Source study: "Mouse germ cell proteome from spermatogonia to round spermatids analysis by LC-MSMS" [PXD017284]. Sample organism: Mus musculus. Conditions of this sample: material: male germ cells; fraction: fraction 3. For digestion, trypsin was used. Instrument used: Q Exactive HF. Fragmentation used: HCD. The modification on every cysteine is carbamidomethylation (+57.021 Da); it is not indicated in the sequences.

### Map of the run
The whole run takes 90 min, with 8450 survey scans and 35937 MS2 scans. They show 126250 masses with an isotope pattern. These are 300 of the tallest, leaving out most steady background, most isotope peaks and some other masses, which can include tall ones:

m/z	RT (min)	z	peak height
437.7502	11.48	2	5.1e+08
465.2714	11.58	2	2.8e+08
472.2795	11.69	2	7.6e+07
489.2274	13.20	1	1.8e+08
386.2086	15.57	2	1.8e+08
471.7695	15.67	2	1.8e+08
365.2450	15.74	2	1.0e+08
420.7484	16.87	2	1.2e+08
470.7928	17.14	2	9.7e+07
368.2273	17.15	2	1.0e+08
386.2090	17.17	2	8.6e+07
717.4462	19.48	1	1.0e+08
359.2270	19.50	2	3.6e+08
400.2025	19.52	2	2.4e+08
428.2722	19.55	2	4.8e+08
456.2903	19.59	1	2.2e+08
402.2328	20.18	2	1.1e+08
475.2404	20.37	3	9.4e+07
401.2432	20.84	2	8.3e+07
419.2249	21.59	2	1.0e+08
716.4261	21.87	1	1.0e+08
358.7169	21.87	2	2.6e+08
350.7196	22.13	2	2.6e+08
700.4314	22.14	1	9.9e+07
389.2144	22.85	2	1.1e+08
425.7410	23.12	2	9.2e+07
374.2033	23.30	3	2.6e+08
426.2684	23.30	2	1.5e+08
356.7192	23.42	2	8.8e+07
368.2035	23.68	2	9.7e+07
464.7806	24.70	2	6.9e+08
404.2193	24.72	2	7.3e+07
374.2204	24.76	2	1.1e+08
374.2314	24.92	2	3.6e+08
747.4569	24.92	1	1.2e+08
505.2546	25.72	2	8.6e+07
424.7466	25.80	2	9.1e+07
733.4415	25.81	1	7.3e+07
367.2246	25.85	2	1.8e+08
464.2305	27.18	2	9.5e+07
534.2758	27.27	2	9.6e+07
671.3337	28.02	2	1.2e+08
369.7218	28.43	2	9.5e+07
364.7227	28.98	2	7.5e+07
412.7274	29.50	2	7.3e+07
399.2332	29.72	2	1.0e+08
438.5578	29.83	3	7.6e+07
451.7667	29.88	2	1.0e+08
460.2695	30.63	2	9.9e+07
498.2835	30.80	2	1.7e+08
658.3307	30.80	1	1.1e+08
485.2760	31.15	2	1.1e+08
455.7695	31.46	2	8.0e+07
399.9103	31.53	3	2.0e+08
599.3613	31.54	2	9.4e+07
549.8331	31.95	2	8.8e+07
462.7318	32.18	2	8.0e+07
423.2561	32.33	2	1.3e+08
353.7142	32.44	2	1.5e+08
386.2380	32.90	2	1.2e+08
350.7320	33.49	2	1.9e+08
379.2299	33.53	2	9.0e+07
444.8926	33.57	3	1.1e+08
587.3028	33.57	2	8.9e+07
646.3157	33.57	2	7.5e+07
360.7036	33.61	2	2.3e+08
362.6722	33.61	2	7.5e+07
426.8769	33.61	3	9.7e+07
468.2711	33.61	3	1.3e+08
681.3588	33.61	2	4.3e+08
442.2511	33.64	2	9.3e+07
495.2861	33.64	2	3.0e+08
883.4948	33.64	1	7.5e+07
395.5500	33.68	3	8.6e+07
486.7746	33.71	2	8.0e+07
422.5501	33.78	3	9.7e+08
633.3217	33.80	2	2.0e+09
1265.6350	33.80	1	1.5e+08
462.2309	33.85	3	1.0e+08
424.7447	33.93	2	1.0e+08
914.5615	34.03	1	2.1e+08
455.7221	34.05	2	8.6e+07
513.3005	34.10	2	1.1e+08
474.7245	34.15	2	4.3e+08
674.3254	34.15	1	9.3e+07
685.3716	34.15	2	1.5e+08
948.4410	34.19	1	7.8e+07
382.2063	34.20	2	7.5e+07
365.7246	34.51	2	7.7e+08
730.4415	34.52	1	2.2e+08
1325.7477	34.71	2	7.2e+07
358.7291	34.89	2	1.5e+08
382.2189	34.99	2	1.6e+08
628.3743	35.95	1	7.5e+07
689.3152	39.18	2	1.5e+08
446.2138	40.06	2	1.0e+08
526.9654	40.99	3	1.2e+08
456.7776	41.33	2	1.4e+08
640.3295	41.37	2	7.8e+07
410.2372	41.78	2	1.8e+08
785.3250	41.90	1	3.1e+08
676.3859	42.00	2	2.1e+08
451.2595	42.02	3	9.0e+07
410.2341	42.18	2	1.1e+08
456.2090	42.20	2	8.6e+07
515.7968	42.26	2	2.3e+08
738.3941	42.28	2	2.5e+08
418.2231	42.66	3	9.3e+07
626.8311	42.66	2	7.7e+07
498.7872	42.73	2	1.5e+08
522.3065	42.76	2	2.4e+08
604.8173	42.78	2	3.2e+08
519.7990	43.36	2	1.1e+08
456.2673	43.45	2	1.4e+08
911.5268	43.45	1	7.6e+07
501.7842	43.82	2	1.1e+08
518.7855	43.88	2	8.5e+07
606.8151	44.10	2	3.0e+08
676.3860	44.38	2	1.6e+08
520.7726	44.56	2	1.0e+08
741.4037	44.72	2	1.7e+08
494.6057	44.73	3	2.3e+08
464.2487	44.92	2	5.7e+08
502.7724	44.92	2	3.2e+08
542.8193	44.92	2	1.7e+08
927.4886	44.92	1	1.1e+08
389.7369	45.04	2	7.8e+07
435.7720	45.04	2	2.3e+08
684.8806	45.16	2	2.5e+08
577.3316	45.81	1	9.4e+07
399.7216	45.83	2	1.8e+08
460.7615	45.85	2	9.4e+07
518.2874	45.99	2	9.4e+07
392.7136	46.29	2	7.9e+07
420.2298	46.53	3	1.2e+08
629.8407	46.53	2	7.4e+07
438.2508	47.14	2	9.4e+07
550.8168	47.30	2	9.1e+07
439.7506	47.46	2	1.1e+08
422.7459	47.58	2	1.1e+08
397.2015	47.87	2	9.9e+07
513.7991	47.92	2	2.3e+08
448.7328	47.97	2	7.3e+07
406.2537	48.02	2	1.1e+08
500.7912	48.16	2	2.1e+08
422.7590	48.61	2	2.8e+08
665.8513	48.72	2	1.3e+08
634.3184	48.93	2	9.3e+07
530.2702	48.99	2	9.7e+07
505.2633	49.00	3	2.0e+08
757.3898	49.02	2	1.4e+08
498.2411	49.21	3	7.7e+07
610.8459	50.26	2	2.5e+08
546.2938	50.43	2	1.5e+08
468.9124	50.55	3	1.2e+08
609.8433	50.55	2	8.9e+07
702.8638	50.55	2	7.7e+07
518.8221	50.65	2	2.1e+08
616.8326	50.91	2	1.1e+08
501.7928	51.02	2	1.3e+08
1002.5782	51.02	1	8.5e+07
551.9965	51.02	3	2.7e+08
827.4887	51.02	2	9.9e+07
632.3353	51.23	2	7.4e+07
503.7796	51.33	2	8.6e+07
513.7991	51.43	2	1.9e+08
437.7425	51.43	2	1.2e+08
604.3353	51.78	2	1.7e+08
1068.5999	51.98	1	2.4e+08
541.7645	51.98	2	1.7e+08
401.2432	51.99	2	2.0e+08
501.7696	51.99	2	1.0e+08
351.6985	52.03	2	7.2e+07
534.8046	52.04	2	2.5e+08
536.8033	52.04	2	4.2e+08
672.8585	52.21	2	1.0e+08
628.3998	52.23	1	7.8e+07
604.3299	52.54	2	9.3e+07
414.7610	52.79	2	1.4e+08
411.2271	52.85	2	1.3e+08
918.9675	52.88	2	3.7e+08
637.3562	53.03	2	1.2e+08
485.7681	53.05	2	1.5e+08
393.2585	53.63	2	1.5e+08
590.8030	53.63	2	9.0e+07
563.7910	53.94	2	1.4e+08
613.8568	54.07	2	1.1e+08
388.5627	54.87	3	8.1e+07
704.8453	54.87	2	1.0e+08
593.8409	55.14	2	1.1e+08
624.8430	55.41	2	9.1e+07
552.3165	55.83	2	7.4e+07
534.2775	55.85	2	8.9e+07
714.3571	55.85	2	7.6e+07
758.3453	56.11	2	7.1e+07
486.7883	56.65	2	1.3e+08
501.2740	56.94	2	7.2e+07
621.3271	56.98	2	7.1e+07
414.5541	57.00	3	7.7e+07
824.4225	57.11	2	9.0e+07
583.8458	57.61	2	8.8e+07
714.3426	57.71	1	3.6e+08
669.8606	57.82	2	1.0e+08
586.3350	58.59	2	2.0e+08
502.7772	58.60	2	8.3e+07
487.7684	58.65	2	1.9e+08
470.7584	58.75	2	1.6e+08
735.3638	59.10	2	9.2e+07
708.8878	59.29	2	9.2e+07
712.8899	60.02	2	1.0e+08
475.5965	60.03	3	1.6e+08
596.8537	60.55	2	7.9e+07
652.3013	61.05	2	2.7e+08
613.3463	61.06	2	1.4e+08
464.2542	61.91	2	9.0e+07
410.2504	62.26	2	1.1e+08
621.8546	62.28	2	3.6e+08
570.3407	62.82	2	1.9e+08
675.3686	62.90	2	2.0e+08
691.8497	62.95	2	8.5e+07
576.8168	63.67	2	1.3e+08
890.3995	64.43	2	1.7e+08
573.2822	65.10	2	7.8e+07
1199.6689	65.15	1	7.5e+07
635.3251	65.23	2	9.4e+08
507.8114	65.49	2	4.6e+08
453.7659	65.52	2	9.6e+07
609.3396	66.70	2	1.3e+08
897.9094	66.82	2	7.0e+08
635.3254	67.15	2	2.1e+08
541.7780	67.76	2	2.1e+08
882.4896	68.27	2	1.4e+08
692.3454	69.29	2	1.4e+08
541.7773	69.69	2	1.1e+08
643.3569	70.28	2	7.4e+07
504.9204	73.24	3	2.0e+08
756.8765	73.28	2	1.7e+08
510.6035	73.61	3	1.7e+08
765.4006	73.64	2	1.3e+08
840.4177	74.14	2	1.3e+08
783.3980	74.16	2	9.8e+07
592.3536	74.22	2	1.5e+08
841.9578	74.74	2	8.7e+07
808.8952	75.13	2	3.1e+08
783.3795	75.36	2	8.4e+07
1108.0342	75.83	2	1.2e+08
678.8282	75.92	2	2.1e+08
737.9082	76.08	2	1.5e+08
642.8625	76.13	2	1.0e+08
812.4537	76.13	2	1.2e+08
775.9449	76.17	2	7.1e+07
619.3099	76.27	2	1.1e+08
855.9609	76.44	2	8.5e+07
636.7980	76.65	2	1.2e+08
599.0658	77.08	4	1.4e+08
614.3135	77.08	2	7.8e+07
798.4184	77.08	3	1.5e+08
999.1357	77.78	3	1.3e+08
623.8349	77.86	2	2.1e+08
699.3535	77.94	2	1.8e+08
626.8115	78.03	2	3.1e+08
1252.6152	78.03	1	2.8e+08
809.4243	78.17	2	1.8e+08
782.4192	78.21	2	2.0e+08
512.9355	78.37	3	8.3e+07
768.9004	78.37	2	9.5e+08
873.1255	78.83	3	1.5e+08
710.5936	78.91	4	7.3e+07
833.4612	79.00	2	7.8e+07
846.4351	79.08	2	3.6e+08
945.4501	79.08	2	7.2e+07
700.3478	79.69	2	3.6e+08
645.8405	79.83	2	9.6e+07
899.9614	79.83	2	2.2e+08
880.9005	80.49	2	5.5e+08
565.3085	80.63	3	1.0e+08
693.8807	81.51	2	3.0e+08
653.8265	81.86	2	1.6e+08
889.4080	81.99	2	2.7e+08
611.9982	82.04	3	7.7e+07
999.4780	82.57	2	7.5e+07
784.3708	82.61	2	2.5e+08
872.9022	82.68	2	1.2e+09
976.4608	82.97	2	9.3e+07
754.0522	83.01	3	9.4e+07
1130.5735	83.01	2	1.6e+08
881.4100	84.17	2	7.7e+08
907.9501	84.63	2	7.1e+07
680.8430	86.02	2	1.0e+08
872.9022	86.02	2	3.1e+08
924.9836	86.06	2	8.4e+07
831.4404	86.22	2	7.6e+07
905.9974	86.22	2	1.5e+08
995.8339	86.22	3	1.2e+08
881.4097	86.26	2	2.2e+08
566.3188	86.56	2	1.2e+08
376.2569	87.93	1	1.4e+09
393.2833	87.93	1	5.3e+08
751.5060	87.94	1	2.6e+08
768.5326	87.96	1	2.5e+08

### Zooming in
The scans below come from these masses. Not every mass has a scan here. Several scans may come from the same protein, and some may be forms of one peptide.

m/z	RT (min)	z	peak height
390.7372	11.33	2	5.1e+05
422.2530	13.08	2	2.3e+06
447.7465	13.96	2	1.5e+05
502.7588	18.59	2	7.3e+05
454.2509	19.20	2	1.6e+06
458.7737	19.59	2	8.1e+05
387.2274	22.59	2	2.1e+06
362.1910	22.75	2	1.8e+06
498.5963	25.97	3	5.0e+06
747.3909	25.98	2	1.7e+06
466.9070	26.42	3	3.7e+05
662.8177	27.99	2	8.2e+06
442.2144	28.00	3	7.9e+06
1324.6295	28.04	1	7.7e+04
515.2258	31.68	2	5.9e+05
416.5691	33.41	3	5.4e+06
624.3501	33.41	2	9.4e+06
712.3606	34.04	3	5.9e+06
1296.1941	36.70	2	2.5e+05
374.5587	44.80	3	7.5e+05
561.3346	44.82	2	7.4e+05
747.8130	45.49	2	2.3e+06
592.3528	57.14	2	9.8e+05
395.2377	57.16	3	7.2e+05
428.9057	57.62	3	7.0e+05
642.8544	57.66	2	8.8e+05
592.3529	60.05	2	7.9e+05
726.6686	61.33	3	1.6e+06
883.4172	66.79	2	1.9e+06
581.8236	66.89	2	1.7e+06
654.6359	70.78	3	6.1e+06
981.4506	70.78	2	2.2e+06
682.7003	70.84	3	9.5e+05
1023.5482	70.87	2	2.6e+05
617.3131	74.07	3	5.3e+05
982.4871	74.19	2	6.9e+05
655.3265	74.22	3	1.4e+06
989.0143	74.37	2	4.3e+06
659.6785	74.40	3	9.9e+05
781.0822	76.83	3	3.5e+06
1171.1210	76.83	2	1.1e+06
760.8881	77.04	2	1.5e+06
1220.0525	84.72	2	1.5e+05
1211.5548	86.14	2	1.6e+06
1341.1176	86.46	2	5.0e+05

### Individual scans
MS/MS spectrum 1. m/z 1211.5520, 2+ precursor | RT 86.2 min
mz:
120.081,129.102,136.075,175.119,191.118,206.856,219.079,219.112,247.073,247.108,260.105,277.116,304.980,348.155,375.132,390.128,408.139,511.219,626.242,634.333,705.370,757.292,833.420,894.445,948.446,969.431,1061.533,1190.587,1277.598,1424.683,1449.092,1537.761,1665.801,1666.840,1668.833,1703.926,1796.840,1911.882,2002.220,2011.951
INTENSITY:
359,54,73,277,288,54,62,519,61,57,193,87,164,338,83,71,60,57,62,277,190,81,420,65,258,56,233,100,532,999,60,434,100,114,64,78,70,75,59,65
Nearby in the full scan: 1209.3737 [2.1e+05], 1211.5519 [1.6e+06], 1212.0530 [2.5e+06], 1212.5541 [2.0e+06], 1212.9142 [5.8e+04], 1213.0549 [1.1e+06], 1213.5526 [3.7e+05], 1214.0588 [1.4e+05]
First choice: AFEYN(deam)MQIFSELDQAGSMLAR (99%)
Source protein: Heme oxygenase 2 (Hmox2, O70252)
Assignments: y1 = 175.119, y6 = 634.333, y7 = 705.370, y8 = 833.420, y9 = 948.446, y10 = 1061.533, y11 = 1190.587, y12 = 1277.598, y13 = 1424.683, y14 = 1537.761, y15 = 1665.801, y16 = 1796.840, y17 = 1911.882, b2 = 219.112, b3 = 348.155, b4 = 511.219, b5 = 626.242, b6 = 757.292, a2 = 191.118, internal-SM = 219.079, internal-N(deam)M = 247.073, internal-MQ = 260.105, internal-FE = 277.116, internal-N(deam)MQ = 375.132, internal-EYN(deam)-H2O = 390.128, internal-EYN(deam) = 408.139, Imm-F = 120.081, Imm-Y = 136.075

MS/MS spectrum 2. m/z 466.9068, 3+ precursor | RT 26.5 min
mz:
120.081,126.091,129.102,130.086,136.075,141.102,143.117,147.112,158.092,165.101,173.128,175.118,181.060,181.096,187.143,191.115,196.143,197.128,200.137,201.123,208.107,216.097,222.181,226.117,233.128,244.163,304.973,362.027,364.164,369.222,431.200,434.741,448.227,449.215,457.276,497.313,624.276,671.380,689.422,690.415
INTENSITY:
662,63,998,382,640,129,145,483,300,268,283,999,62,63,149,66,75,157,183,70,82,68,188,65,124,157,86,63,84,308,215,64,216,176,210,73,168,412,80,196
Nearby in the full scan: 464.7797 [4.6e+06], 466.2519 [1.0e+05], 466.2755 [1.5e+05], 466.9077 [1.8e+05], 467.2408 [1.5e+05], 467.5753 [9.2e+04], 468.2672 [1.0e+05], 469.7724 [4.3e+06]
First choice: SQSDIFSHKPPR (90%)
Source protein: Dual specificity testis-specific protein kinase 2 (Tesk2, Q8VCT9)
Assignments: y1 = 175.118, y3 = 369.222, y4 = 497.313, y7^2+ = 434.741, b2 = 216.097, y1-NH3 = 158.092, Imm-F = 120.081

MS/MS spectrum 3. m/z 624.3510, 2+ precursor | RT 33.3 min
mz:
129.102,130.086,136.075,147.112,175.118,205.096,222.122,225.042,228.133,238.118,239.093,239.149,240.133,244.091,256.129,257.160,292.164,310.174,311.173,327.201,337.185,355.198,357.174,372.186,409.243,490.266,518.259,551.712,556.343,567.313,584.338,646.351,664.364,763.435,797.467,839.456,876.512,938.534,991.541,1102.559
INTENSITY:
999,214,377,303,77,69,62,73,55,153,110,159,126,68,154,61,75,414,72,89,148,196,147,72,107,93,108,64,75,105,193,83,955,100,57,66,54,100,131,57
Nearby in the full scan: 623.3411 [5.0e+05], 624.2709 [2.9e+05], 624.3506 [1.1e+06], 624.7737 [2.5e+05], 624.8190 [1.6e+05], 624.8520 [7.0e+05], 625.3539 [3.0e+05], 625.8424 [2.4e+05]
First choice: KQDLVPGTVYK (99%)
Source protein: Host cell factor 2 (Hcfc2, Q9D968)
Assignments: y1 = 147.112, y2 = 310.174, y3 = 409.243, y5 = 567.313, y6 = 664.364, y7 = 763.435, y8 = 876.512, y9 = 991.541, b2 = 257.160, b3 = 372.186, b5 = 584.338, b8 = 839.456, b9 = 938.534, y1-H2O = 129.102, y1-NH3 = 130.086, y2-H2O = 292.164, y6-H2O = 646.351, b2-H2O = 239.149, b2-NH3 = 240.133, a5 = 556.343, internal-PGT-H2O = 238.118, internal-QD = 244.091, internal-PGT = 256.129, internal-VPGT = 355.198, internal-QDL = 357.174, internal-PGTVY = 518.259, Imm-Y = 136.075

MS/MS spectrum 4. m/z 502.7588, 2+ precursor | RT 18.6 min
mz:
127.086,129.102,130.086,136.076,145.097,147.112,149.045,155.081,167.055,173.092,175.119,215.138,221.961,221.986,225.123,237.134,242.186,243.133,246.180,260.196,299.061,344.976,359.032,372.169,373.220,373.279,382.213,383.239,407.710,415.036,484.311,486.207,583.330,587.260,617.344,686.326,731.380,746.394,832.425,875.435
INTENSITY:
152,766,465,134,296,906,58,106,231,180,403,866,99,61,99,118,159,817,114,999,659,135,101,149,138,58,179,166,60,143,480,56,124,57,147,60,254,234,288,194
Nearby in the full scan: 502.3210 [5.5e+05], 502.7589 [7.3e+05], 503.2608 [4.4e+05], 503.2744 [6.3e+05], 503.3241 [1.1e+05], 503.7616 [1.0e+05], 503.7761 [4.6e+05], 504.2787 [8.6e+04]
First choice: ATTNSFHVK (99%)
Source protein: Host cell factor 2 (Hcfc2, Q9D968)
Assignments: y1 = 147.112, y2 = 246.180, y3 = 383.239, y5 = 617.344, y6 = 731.380, y7 = 832.425, b2 = 173.092, y1-H2O = 129.102, y1-NH3 = 130.086, y7-H2O^2+ = 407.710, b2-H2O = 155.081, a2 = 145.097, internal-NSFH = 486.207

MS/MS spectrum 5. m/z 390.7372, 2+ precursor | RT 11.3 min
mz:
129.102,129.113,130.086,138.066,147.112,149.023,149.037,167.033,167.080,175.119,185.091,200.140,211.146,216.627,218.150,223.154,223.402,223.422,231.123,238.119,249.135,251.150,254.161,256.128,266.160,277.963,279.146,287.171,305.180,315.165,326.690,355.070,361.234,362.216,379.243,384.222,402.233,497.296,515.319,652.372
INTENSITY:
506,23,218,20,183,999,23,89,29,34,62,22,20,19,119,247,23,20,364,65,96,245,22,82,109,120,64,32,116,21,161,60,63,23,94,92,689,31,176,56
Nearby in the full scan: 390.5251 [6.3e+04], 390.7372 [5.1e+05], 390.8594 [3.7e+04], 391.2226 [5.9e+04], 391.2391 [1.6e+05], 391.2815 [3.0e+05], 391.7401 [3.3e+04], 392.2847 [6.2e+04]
First choice: KHIPSAK (99%)
Source protein: E3 ubiquitin-protein ligase UBR4 (Ubr4, A2AN08)
Assignments: y1 = 147.112, y2 = 218.150, y3 = 305.180, y4 = 402.233, y5 = 515.319, y6 = 652.372, y6^2+ = 326.690, b2 = 266.160, b3 = 379.243, y1-H2O = 129.102, y1-NH3 = 130.086, y2-H2O = 200.140, y3-H2O = 287.171, y4-H2O = 384.222, b2-NH3 = 249.135, b3-H2O = 361.234, b3-NH3 = 362.216, internal-PS-H2O = 167.080, internal-PS = 185.091, internal-HI-CO = 223.154, internal-PSA-H2O = 238.119, internal-HI = 251.150, internal-PSA = 256.128

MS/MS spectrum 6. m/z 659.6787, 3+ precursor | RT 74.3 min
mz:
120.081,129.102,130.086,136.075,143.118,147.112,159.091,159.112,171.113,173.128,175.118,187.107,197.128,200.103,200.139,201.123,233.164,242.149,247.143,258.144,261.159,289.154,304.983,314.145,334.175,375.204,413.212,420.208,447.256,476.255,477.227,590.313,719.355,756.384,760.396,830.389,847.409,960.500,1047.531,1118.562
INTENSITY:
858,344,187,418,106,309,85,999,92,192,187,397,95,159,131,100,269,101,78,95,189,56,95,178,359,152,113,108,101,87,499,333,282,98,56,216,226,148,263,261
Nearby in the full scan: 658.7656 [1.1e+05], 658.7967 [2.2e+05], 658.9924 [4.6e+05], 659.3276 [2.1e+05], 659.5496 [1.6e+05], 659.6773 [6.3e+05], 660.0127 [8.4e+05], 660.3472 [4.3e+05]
First choice: SVFIAQNVASLQELGGSEK (99%)
Source protein: E3 ubiquitin-protein ligase UBR4 (Ubr4, A2AN08)
Assignments: y1 = 147.112, y4 = 420.208, y5 = 477.227, y6 = 590.313, y7 = 719.355, y8 = 847.409, y9 = 960.500, y10 = 1047.531, y11 = 1118.562, b2 = 187.107, b3 = 334.175, b4 = 447.256, b7 = 760.396, y1-H2O = 129.102, y1-NH3 = 130.086, y2-H2O = 258.144, y8-NH3 = 830.389, a2 = 159.112, internal-VA-CO = 143.118, internal-VA = 171.113, internal-SL-CO = 173.128, internal-AQ = 200.103, internal-SL = 201.123, internal-FI-CO = 233.164, internal-LQ = 242.149, internal-VF = 247.143, internal-FI = 261.159, internal-AQN = 314.145, internal-AQNV = 413.212, Imm-F = 120.081

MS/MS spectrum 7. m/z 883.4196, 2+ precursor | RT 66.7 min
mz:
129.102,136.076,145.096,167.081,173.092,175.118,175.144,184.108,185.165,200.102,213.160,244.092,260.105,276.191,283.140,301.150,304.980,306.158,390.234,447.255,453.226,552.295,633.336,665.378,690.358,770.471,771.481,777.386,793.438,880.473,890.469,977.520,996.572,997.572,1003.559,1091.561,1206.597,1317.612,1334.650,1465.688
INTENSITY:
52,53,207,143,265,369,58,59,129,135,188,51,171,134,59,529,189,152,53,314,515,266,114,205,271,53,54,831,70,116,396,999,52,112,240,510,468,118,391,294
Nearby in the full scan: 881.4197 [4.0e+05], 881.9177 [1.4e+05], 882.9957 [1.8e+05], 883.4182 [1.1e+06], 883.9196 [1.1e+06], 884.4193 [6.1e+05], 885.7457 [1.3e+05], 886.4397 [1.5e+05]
First choice: TAQMQDNPSQLVFMR (99%)
Source protein: Host cell factor 2 (Hcfc2, Q9D968)
Assignments: y1 = 175.118, y2 = 306.158, y3 = 453.226, y4 = 552.295, y5 = 665.378, y6 = 793.438, y7 = 880.473, y8 = 977.520, y9 = 1091.561, y10 = 1206.597, y11 = 1334.650, y12 = 1465.688, b2 = 173.092, b3 = 301.150, y11-NH3 = 1317.612, b3-H2O = 283.140, a2 = 145.096, internal-LV-CO = 185.165, internal-AQ = 200.102, internal-LV = 213.160, internal-QD = 244.092, internal-QM = 260.105

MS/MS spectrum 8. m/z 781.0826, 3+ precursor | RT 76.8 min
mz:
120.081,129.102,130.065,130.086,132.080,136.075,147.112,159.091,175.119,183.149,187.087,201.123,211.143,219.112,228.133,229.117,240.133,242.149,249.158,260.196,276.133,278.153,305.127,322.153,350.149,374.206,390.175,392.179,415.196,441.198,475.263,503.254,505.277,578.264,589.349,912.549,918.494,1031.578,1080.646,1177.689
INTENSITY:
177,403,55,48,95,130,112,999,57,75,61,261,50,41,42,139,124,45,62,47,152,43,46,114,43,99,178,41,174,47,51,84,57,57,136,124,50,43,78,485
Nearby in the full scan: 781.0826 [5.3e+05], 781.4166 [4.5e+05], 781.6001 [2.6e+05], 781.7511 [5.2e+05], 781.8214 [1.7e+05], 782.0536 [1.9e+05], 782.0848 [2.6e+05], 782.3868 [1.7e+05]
First choice: DLWYLDTEKPPAPSQVQLIK (90%)
Source protein: Host cell factor 2 (Hcfc2, Q9D968)
Assignments: y1 = 147.112, y2 = 260.196, y8 = 912.549, y10 = 1080.646, y11 = 1177.689, y11^2+ = 589.349, b2 = 229.117, b3 = 415.196, b4 = 578.264, y1-H2O = 129.102, y1-NH3 = 130.086, a2 = 201.123, internal-QV = 228.133, internal-QL = 242.149, internal-WY-CO = 322.153, internal-WY = 350.149, internal-YLD = 392.179, Imm-Y = 136.075, Imm-W = 159.091

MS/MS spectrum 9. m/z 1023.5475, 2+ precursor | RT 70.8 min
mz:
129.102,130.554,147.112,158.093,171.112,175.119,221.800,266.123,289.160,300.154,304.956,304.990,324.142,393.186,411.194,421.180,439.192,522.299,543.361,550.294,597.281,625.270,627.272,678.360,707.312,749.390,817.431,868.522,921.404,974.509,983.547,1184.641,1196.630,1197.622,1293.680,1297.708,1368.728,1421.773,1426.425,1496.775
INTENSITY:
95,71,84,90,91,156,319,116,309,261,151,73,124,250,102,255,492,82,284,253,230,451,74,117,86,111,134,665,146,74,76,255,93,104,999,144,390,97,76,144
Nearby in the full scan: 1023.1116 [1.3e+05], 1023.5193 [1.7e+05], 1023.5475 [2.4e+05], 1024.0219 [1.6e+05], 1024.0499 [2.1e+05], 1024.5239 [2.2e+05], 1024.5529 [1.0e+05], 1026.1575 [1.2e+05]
First choice: VAEIHQALNSDPIDLAALR (99%)
Source protein: TBC1 domain family member 20 (Tbc1d20, Q9D9I4)
Assignments: y1 = 175.119, y5 = 543.361, y8 = 868.522, y9 = 983.547, y12 = 1297.708, y13 = 1368.728, y15^2+ = 817.431, b2 = 171.112, b3 = 300.154, b5 = 550.294, b6 = 678.360, b7 = 749.390, y1-NH3 = 158.093, a5 = 522.299

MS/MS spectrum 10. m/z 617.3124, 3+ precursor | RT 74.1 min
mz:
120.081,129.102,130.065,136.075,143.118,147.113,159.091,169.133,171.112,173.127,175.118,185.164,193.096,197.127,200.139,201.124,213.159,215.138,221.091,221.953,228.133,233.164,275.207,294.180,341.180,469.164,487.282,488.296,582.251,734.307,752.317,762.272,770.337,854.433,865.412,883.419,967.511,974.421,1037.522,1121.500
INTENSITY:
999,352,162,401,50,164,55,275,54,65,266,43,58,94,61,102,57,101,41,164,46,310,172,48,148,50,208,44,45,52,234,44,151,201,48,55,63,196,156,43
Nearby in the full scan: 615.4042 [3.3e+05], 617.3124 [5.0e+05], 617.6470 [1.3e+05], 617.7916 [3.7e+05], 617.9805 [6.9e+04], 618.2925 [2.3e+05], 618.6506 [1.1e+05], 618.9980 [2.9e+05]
First choice: HSDELTSLLGYFPN(deam)KK (98%)
Source protein: DNA repair protein RAD50 (Rad50, P70388)
Assignments: y1 = 147.113, y2 = 275.207, y4 = 487.282, y7 = 854.433, y8 = 967.511, b4 = 469.164, b5 = 582.251, b7 = 770.337, b8 = 883.419, y1-H2O = 129.102, b7-H2O = 752.317, b8-H2O = 865.412, internal-LG-CO = 143.118, internal-LG = 171.112, internal-SL-CO = 173.127, internal-GY-CO = 193.096, internal-LT-H2O = 197.127, internal-SL = 201.124, internal-LT = 215.138, internal-GY = 221.091, internal-PN(deam)K = 341.180, Imm-F = 120.081, Imm-Y = 136.075

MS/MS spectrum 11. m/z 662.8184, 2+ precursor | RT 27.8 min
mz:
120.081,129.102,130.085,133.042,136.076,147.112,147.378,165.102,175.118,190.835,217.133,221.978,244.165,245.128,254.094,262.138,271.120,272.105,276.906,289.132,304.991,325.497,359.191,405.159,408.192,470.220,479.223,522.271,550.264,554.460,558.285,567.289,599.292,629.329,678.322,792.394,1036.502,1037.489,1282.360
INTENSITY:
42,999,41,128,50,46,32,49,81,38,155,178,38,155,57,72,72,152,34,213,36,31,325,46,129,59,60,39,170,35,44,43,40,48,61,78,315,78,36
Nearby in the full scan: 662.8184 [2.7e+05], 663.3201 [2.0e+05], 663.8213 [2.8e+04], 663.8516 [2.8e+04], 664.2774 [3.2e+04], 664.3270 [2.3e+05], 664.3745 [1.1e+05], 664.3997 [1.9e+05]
First choice: KCPFYAAQPDK (99%)
Source protein: Heme oxygenase 2 (Hmox2, O70252)
Assignments: y1 = 147.112, y2 = 262.138, y3 = 359.191, y5 = 558.285, y6 = 629.329, y7 = 792.394, y9 = 1036.502, b2 = 289.132, y1-H2O = 129.102, y1-NH3 = 130.085, y4-NH3 = 470.220, b2-H2O = 271.120, b2-NH3 = 272.105, internal-CPF = 405.159, internal-PFY = 408.192, internal-PFYA = 479.223, internal-PFYAA = 550.264, internal-PFYAAQ = 678.322, Imm-F = 120.081, Imm-C(cam) = 133.042, Imm-Y = 136.076

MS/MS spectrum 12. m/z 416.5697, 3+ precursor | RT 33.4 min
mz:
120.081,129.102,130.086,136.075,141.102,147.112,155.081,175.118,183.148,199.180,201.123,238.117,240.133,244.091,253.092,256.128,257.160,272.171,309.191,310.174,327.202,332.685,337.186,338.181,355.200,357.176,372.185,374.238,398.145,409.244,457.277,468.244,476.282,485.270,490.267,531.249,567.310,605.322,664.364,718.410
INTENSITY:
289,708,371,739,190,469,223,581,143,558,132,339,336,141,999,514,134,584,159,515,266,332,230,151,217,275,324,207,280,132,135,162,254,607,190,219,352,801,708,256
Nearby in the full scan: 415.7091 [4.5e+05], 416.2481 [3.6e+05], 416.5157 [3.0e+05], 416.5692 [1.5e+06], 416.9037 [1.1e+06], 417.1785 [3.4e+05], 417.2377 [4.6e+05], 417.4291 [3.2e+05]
The same neutral mass as scan 3, at another charge and at about the same time. The peaks in common include that scan's b2, b3, y1, y2, y3, y5 and y6.
First choice: KQDLVPGTVYK (99%)
Source protein: Host cell factor 2 (Hcfc2, Q9D968)
Assignments: y1 = 147.112, y2 = 310.174, y3 = 409.244, y5 = 567.310, y6 = 664.364, y6^2+ = 332.685, b2 = 257.160, b3 = 372.185, b4 = 485.270, y1-H2O = 129.102, y1-NH3 = 130.086, b2-NH3 = 240.133, b2-H2O^2+ = 120.081, b4-NH3 = 468.244, a4 = 457.277, internal-PGT-H2O = 238.117, internal-PGT = 256.128, internal-QDL = 357.176, Imm-Y = 136.075

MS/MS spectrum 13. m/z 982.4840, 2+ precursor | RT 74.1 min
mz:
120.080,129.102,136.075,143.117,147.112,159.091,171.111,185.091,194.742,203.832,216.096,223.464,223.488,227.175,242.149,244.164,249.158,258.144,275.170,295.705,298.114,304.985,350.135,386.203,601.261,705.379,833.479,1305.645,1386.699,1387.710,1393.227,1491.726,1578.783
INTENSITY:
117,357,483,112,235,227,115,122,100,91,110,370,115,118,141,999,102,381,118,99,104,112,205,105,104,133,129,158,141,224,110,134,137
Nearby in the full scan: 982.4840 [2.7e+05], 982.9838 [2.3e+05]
First choice: SGLQSWEDIDKLNSFPK (99%)
Source protein: Tubulin-specific chaperone cofactor E-like protein (Tbcel, Q8C5W3)
Assignments: y1 = 147.112, y2 = 244.164, y6 = 705.379, y7 = 833.479, y11 = 1305.645, y12 = 1491.726, y13 = 1578.783, b3 = 258.144, b4 = 386.203, y1-H2O = 129.102, internal-GL-CO = 143.117, internal-GL = 171.111, internal-QS = 216.096, internal-LQ = 242.149, Imm-F = 120.080, Imm-W = 159.091

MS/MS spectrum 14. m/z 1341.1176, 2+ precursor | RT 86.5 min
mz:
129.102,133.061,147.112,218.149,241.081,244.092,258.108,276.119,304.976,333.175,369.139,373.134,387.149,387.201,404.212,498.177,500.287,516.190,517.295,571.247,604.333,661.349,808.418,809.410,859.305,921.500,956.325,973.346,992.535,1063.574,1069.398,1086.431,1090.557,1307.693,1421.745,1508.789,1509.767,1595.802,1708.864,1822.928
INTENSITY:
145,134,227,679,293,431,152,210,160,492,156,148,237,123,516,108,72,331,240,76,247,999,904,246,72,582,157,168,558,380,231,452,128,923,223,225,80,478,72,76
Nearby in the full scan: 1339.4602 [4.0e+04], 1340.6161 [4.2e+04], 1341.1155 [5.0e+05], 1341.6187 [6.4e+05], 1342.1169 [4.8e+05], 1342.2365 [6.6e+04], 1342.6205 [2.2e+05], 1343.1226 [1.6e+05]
First choice: unknown

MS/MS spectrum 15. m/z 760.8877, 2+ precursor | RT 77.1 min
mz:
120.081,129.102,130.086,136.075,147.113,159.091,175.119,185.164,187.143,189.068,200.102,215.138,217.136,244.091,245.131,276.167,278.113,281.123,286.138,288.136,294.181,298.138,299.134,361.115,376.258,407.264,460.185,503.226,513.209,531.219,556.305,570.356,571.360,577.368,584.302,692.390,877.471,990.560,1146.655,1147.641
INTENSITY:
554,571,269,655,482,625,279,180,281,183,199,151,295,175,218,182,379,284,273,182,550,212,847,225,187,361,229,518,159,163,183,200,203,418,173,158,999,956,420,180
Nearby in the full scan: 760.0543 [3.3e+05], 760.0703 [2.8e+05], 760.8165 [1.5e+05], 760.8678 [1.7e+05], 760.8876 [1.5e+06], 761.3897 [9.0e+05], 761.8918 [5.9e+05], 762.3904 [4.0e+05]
First choice: AN(deam)GMGVIGQDGLLFK (98%)
Source protein: Exosome complex component RRP40 (Exosc3, Q7TQK4)
Assignments: y1 = 147.113, y2 = 294.181, y3 = 407.264, y5 = 577.368, y6 = 692.390, y8 = 877.471, y9 = 990.560, y11 = 1146.655, b3 = 244.091, b6 = 531.219, y1-H2O = 129.102, y1-NH3 = 130.086, y2-H2O = 276.167, b6-H2O = 513.209, a6 = 503.226, internal-GM = 189.068, internal-DGL = 286.138, internal-MGV = 288.136, internal-N(deam)GMG = 361.115, Imm-F = 120.081

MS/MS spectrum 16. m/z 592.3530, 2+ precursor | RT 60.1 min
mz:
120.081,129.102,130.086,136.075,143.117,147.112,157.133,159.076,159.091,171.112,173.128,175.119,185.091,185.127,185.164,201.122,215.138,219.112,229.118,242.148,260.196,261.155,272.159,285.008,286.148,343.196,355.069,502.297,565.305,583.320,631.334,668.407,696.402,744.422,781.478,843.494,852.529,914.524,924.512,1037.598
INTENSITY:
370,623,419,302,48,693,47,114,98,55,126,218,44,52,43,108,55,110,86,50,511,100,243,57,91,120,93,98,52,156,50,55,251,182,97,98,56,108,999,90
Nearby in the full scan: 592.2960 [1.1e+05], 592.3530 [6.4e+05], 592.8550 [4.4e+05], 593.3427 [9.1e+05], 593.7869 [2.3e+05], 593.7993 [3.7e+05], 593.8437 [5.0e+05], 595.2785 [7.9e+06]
First choice: REPLSLIN(deam)LK (99%)
Source protein: Serine/threonine-protein phosphatase PGAM5, mitochondrial (Pgam5, Q8BX10)
Assignments: y1 = 147.112, y2 = 260.196, b2 = 286.148, b5 = 583.320, b6 = 696.402, b8 = 924.512, b9 = 1037.598, y1-H2O = 129.102, y1-NH3 = 130.086, b5-H2O = 565.305, a6 = 668.407, internal-LS-CO = 173.128, internal-LS = 201.122, internal-IN(deam) = 229.118

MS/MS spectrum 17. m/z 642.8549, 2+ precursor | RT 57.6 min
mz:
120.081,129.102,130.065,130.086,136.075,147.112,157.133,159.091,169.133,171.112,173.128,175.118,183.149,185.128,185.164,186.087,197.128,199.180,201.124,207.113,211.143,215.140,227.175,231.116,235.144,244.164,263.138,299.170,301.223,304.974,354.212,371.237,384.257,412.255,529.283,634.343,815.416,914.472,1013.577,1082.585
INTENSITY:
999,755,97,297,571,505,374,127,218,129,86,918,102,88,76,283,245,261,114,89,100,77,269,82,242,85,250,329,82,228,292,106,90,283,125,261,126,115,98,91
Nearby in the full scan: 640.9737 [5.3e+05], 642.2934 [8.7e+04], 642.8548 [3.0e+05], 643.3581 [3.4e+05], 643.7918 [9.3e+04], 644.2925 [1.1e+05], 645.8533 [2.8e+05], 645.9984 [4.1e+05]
First choice: RDEMLGLVPVR (90%)
Source protein: DNA repair protein RAD50 (Rad50, P70388)
Assignments: y1 = 175.118, y3 = 371.237, y9 = 1013.577, b8 = 914.472, y3-NH3 = 354.212, p-NH3^2+ = 634.343

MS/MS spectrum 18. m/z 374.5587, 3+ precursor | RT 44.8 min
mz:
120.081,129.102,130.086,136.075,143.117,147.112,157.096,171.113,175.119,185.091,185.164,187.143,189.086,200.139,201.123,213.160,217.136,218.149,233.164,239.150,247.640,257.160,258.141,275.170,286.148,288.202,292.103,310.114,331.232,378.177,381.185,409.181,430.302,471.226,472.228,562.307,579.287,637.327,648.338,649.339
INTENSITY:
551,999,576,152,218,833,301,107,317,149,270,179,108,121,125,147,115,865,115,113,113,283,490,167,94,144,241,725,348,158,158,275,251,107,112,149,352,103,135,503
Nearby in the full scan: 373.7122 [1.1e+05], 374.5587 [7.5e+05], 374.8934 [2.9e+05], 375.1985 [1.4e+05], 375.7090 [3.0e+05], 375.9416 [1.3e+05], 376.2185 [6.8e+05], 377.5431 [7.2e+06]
First choice: GDHVIGIVIAK (99%)
Source protein: Exosome complex component RRP40 (Exosc3, Q7TQK4)
Assignments: y1 = 147.112, y2 = 218.149, y3 = 331.232, y4 = 430.302, b3 = 310.114, b4 = 409.181, b6 = 579.287, y1-H2O = 129.102, y1-NH3 = 130.086, y2-H2O = 200.139, y2-NH3 = 201.123, b3-H2O = 292.103, a4 = 381.185, internal-IG-CO = 143.117, internal-IG = 171.113, internal-VI-CO = 185.164, internal-VI = 213.160

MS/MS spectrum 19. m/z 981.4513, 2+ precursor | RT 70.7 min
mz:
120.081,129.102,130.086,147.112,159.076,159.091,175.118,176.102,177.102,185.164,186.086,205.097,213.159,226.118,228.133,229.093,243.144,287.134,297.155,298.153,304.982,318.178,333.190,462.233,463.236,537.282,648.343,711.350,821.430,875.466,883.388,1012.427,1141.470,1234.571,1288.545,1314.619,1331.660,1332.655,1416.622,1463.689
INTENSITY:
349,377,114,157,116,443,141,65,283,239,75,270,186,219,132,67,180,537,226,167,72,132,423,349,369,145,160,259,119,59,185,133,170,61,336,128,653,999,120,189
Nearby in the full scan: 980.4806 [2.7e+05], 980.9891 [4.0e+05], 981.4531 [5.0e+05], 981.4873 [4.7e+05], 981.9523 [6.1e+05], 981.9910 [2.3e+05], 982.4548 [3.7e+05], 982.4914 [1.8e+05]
First choice: GFLNNKFEEGDSSGFWK (99%)
Source protein: ATP-dependent RNA helicase DDX4 (Ddx4, Q61496)
Assignments: y1 = 147.112, y2 = 333.190, y4 = 537.282, y6 = 711.350, y8 = 883.388, y9 = 1012.427, y10 = 1141.470, y11 = 1288.545, y12 = 1416.622, b2 = 205.097, b3 = 318.178, b7 = 821.430, y1-H2O = 129.102, y1-NH3 = 130.086, y3-NH3 = 463.236, a2 = 177.102, internal-LN = 228.133, internal-NN = 229.093, internal-NK = 243.144, Imm-F = 120.081, Imm-W = 159.091

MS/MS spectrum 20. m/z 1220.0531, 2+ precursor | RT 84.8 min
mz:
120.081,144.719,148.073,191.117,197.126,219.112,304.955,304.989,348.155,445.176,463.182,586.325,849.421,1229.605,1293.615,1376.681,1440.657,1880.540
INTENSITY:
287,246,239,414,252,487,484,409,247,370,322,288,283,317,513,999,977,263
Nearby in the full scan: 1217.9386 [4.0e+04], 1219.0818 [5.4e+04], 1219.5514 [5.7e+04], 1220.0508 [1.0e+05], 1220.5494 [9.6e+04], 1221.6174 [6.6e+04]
First choice: AFEYN(deam)MQIFSELDQAGSM(ox)LAR with an M+1 precursor (45%); alternatively AFEYNMQIFSELDQAGSM(ox)LAR with an M+2 precursor (25%); alternatively AFEYNMQ(deam)IFSELDQAGSM(ox)LAR with an M+1 precursor (10%); alternatively other (20%)
Either deamidation, or the instrument picked a heavier isotope.
Source protein: Heme oxygenase 2 (Hmox2, O70252)
Assignments (first sequence): y8 = 849.421, y12 = 1293.615, y13 = 1440.657, b2 = 219.112, b3 = 348.155, y6-CH4SO = 586.325, y12-CH4SO = 1229.605, y13-CH4SO = 1376.681, a2 = 191.117, Imm-F = 120.081

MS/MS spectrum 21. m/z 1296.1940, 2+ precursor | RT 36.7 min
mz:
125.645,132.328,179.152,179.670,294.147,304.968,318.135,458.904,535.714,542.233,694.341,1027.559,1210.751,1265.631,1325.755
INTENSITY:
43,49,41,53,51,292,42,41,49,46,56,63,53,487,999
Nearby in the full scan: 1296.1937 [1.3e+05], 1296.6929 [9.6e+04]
First choice: not identified

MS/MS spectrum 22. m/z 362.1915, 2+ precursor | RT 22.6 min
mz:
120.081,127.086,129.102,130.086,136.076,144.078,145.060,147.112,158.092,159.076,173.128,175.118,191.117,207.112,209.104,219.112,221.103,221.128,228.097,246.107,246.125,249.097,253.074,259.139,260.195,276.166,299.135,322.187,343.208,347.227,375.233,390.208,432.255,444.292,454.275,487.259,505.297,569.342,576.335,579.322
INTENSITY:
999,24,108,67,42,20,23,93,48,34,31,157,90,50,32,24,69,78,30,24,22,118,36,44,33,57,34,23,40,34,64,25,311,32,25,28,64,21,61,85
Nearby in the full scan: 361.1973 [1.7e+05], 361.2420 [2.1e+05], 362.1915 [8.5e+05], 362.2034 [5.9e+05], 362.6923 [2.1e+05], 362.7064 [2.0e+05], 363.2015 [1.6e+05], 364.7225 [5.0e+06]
First choice: GSFGVTR (98%)
Source protein: Huntingtin (Htt, P42859)
Assignments: y1 = 175.118, y2 = 276.166, y3 = 375.233, y4 = 432.255, y5 = 579.322, b2 = 145.060, y1-NH3 = 158.092, y2-NH3 = 259.139, Imm-F = 120.081

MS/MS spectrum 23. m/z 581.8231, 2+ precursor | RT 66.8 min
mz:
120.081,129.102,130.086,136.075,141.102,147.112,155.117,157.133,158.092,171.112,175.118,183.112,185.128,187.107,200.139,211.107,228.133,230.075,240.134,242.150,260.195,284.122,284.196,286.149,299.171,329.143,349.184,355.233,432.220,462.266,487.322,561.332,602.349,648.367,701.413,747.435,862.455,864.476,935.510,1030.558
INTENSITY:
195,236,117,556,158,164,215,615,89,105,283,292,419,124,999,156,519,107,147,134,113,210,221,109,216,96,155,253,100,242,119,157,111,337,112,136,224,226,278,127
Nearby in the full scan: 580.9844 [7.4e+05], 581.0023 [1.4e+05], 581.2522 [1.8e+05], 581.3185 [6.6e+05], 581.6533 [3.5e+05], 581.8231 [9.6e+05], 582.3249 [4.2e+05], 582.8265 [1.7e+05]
First choice: NLAYVDNILK (99%)
Source protein: Serine/threonine-protein kinase N2 (Pkn2, Q8BWW9)
Assignments: y1 = 147.112, y2 = 260.195, y4 = 487.322, y5 = 602.349, y6 = 701.413, y7 = 864.476, y8 = 935.510, b2 = 228.133, b3 = 299.171, y1-H2O = 129.102, y1-NH3 = 130.086, b2-NH3 = 211.107, a2 = 200.139, internal-DN = 230.075, internal-VDN = 329.143, Imm-Y = 136.075
Likely also present: AIVAIENPADVSVISSR (3+), giving y1 = 175.118, b2 = 185.128, b3 = 284.196, y3 = 349.184, b4 = 355.233, y4 = 462.266, y5 = 561.332, y6 = 648.367, y7 = 747.435, y8 = 862.455

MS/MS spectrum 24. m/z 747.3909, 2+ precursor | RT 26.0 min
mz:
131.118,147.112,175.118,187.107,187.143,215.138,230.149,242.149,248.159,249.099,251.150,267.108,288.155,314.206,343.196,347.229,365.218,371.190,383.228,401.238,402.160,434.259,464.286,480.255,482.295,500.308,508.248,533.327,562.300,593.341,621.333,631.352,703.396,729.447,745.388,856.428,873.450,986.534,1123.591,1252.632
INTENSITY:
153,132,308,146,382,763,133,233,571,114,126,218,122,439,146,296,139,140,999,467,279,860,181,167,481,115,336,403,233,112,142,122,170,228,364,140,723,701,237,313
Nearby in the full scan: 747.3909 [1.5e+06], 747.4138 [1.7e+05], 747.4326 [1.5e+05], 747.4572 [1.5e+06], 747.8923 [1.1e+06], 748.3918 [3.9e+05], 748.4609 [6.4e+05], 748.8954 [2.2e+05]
First choice: IQEHLQNSGLAQR (99%)
Source protein: Huntingtin (Htt, P42859)
Assignments: y1 = 175.118, y6 = 631.352, y7 = 745.388, y8 = 873.450, y9 = 986.534, y10 = 1123.591, y10^2+ = 562.300, y11 = 1252.632, b2 = 242.149, b3 = 371.190, b4 = 508.248, b5 = 621.333, y8-NH3 = 856.428, a3 = 343.196, a4 = 480.255, a5 = 593.341

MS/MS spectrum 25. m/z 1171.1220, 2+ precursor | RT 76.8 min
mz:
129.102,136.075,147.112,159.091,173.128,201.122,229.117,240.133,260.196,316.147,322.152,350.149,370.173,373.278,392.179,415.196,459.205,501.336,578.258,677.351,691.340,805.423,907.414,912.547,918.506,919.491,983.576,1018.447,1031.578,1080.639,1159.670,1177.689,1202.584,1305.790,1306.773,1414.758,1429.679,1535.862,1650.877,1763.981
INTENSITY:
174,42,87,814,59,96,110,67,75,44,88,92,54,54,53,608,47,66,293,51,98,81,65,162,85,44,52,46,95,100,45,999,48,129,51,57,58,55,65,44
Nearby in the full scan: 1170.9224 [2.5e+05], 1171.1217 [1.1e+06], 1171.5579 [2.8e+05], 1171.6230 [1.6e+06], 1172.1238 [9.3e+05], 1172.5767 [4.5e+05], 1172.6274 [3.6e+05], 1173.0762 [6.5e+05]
Same neutral mass as scan 8, in a different charge state and at about the same time. The peaks in common include that scan's b2, b3, b4, y1, y2, y8, y10 and y11.
First choice: DLWYLDTEKPPAPSQVQLIK (99%)
Source protein: Host cell factor 2 (Hcfc2, Q9D968)
Assignments: y1 = 147.112, y2 = 260.196, y3 = 373.278, y4 = 501.336, y8 = 912.547, y9 = 983.576, y10 = 1080.639, y11 = 1177.689, y12 = 1305.790, y14 = 1535.862, y16 = 1763.981, b2 = 229.117, b3 = 415.196, b4 = 578.258, b5 = 691.340, b7 = 907.414, b12 = 1429.679, y1-H2O = 129.102, y11-H2O = 1159.670, b8-H2O = 1018.447, a2 = 201.122, internal-WY-CO = 322.152, internal-WY = 350.149, internal-YLD = 392.179, internal-LDTE = 459.205, Imm-Y = 136.075, Imm-W = 159.091

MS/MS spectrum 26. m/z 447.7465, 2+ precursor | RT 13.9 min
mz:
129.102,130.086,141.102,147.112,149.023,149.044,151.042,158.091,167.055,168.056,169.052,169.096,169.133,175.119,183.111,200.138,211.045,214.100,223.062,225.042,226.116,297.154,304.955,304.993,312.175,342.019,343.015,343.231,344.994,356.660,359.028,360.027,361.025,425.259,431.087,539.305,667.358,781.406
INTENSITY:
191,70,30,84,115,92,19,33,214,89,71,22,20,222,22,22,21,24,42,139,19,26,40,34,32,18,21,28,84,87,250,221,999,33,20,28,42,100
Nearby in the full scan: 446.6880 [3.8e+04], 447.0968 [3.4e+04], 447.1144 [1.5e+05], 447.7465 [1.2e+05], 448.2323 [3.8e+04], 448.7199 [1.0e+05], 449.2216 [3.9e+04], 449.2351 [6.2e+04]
First choice: INQNLHR (90%)
Source protein: Ubiquitin conjugation factor E4 A (Ube4a, E9Q735)
Assignments: y1 = 175.119, y2 = 312.175, y3 = 425.259, y4 = 539.305, y5 = 667.358, y6 = 781.406, y1-NH3 = 158.091, a2 = 200.138

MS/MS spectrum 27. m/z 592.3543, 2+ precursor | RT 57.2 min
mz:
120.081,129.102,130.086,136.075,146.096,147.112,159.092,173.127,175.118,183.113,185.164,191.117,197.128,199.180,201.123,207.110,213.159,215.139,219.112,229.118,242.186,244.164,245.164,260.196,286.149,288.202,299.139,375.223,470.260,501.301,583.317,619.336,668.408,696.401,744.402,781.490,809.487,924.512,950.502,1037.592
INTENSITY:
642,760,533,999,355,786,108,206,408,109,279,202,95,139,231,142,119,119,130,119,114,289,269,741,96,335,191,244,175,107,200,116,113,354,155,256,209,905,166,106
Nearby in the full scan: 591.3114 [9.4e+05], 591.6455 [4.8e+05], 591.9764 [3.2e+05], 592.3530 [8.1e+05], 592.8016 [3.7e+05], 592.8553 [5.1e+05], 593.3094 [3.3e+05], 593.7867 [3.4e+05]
Same precursor as scan 16, but 3 min earlier. Shared peaks include scan 16's b2, b5, b6, b8, b9, y1 and y2.
First choice: REPLSLIN(deam)LK (99%)
Source protein: Serine/threonine-protein phosphatase PGAM5, mitochondrial (Pgam5, Q8BX10)
Assignments: y1 = 147.112, y2 = 260.196, y3 = 375.223, b2 = 286.149, b5 = 583.317, b6 = 696.401, b7 = 809.487, b8 = 924.512, b9 = 1037.592, y1-H2O = 129.102, y1-NH3 = 130.086, y2-H2O = 242.186, a6 = 668.408, a7 = 781.490

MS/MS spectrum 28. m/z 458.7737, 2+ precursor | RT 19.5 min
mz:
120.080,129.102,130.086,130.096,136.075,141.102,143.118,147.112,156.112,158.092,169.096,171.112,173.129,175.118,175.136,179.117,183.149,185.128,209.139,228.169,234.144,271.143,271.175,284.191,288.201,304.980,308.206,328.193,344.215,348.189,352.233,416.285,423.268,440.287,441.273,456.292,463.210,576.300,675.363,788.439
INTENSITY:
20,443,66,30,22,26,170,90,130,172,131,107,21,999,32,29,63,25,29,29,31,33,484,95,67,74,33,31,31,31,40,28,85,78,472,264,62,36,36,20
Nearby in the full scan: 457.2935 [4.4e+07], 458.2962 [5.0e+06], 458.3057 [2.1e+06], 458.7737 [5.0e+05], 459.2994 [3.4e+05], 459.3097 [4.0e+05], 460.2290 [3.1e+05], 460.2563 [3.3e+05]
First choice: unknown

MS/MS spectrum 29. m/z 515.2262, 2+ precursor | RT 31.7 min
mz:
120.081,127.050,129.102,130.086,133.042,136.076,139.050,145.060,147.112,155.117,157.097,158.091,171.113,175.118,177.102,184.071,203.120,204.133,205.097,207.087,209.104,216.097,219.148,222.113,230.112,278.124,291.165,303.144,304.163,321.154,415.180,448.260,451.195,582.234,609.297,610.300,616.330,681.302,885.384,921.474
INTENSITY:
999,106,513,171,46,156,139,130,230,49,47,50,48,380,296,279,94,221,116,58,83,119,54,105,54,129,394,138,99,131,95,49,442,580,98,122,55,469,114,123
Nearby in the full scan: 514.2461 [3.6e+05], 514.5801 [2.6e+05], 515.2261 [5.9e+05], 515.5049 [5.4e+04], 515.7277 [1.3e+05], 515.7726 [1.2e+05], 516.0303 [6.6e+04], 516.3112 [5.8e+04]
First choice: GSGFVMCSGK (99%)
Source protein: E3 ubiquitin-protein ligase Rnf220 (Rnf220, Q6PDX6)
Assignments: y1 = 147.112, y2 = 204.133, y3 = 291.165, y4 = 451.195, y5 = 582.234, y6 = 681.302, y8 = 885.384, b2 = 145.060, y1-H2O = 129.102, y1-NH3 = 130.086, b2-H2O = 127.050, b3-H2O = 184.071, internal-GF-CO = 177.102, internal-GF = 205.097, internal-GFV = 304.163, Imm-F = 120.081, Imm-C(cam) = 133.042

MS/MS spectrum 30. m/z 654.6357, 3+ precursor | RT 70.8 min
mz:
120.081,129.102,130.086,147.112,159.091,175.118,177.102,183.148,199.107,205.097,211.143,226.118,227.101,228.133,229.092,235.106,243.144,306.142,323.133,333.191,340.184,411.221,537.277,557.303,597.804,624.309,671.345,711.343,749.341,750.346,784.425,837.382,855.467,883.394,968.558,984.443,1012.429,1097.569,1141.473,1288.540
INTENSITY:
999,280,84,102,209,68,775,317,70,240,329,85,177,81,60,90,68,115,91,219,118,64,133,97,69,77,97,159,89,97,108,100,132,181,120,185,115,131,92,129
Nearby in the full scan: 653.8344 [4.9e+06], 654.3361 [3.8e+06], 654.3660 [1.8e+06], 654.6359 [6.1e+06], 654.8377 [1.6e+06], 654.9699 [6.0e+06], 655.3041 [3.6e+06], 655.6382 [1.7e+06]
Same neutral mass as scan 19, in a different charge state and at about the same time. The peaks in common include that scan's y1, y2, y4, y6, y8, y9, y10 and y11.
First choice: GFLNNKFEEGDSSGFWK (99%)
Source protein: ATP-dependent RNA helicase DDX4 (Ddx4, Q61496)
Assignments: y1 = 147.112, y2 = 333.191, y4 = 537.277, y5 = 624.309, y6 = 711.343, y8 = 883.394, y9 = 1012.429, y10 = 1141.473, y11 = 1288.540, b2 = 205.097, b7^2+ = 411.221, y1-H2O = 129.102, y1-NH3 = 130.086, a2 = 177.102, internal-LN = 228.133, internal-NN = 229.092, internal-NK = 243.144, Imm-F = 120.081, Imm-W = 159.091

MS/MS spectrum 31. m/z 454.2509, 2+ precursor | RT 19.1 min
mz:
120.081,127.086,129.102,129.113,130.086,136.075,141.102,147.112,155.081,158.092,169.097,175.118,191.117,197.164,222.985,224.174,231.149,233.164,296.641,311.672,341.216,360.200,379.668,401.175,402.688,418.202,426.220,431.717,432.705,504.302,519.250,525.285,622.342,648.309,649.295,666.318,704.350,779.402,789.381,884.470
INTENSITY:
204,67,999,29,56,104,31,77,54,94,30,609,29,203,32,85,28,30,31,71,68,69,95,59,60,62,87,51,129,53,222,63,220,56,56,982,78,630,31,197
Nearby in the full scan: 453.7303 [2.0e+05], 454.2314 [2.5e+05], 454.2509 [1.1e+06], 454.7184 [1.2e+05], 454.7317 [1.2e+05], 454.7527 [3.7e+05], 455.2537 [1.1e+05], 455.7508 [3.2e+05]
First choice: KLFTNER (99%)
Source protein: Protein Spindly (Spdl1, Q923A2)
Assignments: y1 = 175.118, y3 = 418.202, y4 = 519.250, y5 = 666.318, y6 = 779.402, y1-NH3 = 158.092, y3-NH3 = 401.175, y5-H2O = 648.309, y5-NH3 = 649.295, b2-H2O = 224.174, Imm-F = 120.081, Imm-R = 129.113

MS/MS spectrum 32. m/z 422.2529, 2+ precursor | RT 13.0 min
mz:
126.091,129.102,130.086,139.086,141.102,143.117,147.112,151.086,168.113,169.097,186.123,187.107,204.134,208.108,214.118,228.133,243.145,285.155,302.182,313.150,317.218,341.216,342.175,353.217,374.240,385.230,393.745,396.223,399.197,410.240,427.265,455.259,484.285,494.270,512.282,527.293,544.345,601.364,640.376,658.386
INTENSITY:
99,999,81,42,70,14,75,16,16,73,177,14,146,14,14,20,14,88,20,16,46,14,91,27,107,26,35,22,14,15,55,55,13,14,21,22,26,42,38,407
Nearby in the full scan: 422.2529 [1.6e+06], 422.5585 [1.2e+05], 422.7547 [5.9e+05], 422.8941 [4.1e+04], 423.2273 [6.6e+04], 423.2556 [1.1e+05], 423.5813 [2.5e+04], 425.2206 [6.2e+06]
First choice: KNIQVGGK (80%); alternatively RLGAELGK (5%); alternatively other (15%)
More than one peptide fits the precursor and some of the fragments.
Source protein: Uncharacterized protein (A530013C23Rik, Q8BS38), if the peptide is right
Assignments (first sequence): y1 = 147.112, y2 = 204.134, y6 = 601.364, b2 = 243.145, b4 = 484.285, b6 = 640.376, y1-H2O = 129.102, y1-NH3 = 130.086, y2-H2O = 186.123, y2-NH3 = 187.107

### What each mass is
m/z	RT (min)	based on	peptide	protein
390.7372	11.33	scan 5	KHIPSAK	Ubr4
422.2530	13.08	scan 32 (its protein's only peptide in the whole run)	KNIQVGGK (uncertain)	Uncharacterized protein (Q8BS38), if the peptide is right (rests on one peptide)
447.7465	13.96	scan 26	INQNLHR	Ube4a
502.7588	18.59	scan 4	ATTNSFHVK	Hcfc2
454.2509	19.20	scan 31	KLFTNER	Spdl1
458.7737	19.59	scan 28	unknown	-
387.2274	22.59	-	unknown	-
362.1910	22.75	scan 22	GSFGVTR	Htt
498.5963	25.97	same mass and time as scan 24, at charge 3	IQEHLQNSGLAQR	Htt
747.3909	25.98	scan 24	IQEHLQNSGLAQR	Htt
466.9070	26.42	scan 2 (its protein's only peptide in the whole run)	SQSDIFSHKPPR	Tesk2 (rests on one peptide)
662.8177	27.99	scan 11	KCPFYAAQPDK	Hmox2
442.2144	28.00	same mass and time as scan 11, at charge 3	KCPFYAAQPDK	Hmox2
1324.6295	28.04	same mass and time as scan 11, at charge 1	KCPFYAAQPDK	Hmox2
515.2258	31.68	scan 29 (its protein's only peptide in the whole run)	GSGFVMCSGK	Rnf220 (rests on one peptide)
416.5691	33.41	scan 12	KQDLVPGTVYK	Hcfc2
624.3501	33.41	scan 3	KQDLVPGTVYK	Hcfc2
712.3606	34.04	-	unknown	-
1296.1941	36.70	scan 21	unknown	-
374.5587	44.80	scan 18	GDHVIGIVIAK	Exosc3
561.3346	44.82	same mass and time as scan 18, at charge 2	GDHVIGIVIAK	Exosc3
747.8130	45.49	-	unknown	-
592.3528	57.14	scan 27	REPLSLIN(deam)LK	Pgam5
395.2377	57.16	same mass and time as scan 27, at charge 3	REPLSLIN(deam)LK	Pgam5
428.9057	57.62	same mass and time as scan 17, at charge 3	RDEMLGLVPVR	Rad50
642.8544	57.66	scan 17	RDEMLGLVPVR	Rad50
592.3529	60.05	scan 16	REPLSLIN(deam)LK	Pgam5
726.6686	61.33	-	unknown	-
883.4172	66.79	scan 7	TAQMQDNPSQLVFMR	Hcfc2
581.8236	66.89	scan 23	NLAYVDNILK	Pkn2
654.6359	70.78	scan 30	GFLNNKFEEGDSSGFWK	Ddx4
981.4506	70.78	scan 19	GFLNNKFEEGDSSGFWK	Ddx4
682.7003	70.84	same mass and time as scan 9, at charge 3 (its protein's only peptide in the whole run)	VAEIHQALNSDPIDLAALR	Tbc1d20 (rests on one peptide)
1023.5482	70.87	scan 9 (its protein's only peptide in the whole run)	VAEIHQALNSDPIDLAALR	Tbc1d20 (rests on one peptide)
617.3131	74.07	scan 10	HSDELTSLLGYFPN(deam)KK	Rad50
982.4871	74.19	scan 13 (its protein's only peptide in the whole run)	SGLQSWEDIDKLNSFPK	Tbcel (rests on one peptide)
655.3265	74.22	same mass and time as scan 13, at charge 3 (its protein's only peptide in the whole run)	SGLQSWEDIDKLNSFPK	Tbcel (rests on one peptide)
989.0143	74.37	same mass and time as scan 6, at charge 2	SVFIAQNVASLQELGGSEK	Ubr4
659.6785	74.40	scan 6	SVFIAQNVASLQELGGSEK	Ubr4
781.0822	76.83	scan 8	DLWYLDTEKPPAPSQVQLIK	Hcfc2
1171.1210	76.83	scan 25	DLWYLDTEKPPAPSQVQLIK	Hcfc2
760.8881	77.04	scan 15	AN(deam)GMGVIGQDGLLFK	Exosc3
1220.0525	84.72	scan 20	AFEYN(deam)MQIFSELDQAGSM(ox)LAR with an M+1 precursor (uncertain)	Hmox2
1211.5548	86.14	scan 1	AFEYN(deam)MQIFSELDQAGSMLAR	Hmox2
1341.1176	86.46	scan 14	unknown	-

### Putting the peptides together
- Scans 1, 11 and 20: 2 peptides of Heme oxygenase 2 (Hmox2, O70252). These scans cover residues 225-245 and 263-273 of its 315 residues.
- Scans 3, 4, 7, 8, 12 and 25: 4 peptides of Host cell factor 2 (Hcfc2, Q9D968). These scans cover residues 348-376, 569-579 and 647-661 of its 722 residues.
- Scans 5 and 6: 2 peptides of E3 ubiquitin-protein ligase UBR4 (Ubr4, A2AN08). These scans cover residues 237-255 and 4694-4700 of its 5180 residues.
- Scans 10 and 17: 2 peptides of DNA repair protein RAD50 (Rad50, P70388). These scans cover residues 559-574 and 726-736 of its 1312 residues.
- Scans 15 and 18: 2 peptides of Exosome complex component RRP40 (Exosc3, Q7TQK4). These scans cover residues 113-123 and 186-200 of its 274 residues.
- Scans 22 and 24: 2 peptides of Huntingtin (Htt, P42859). These scans cover residues 315-321 and 2018-2030 of its 3119 residues.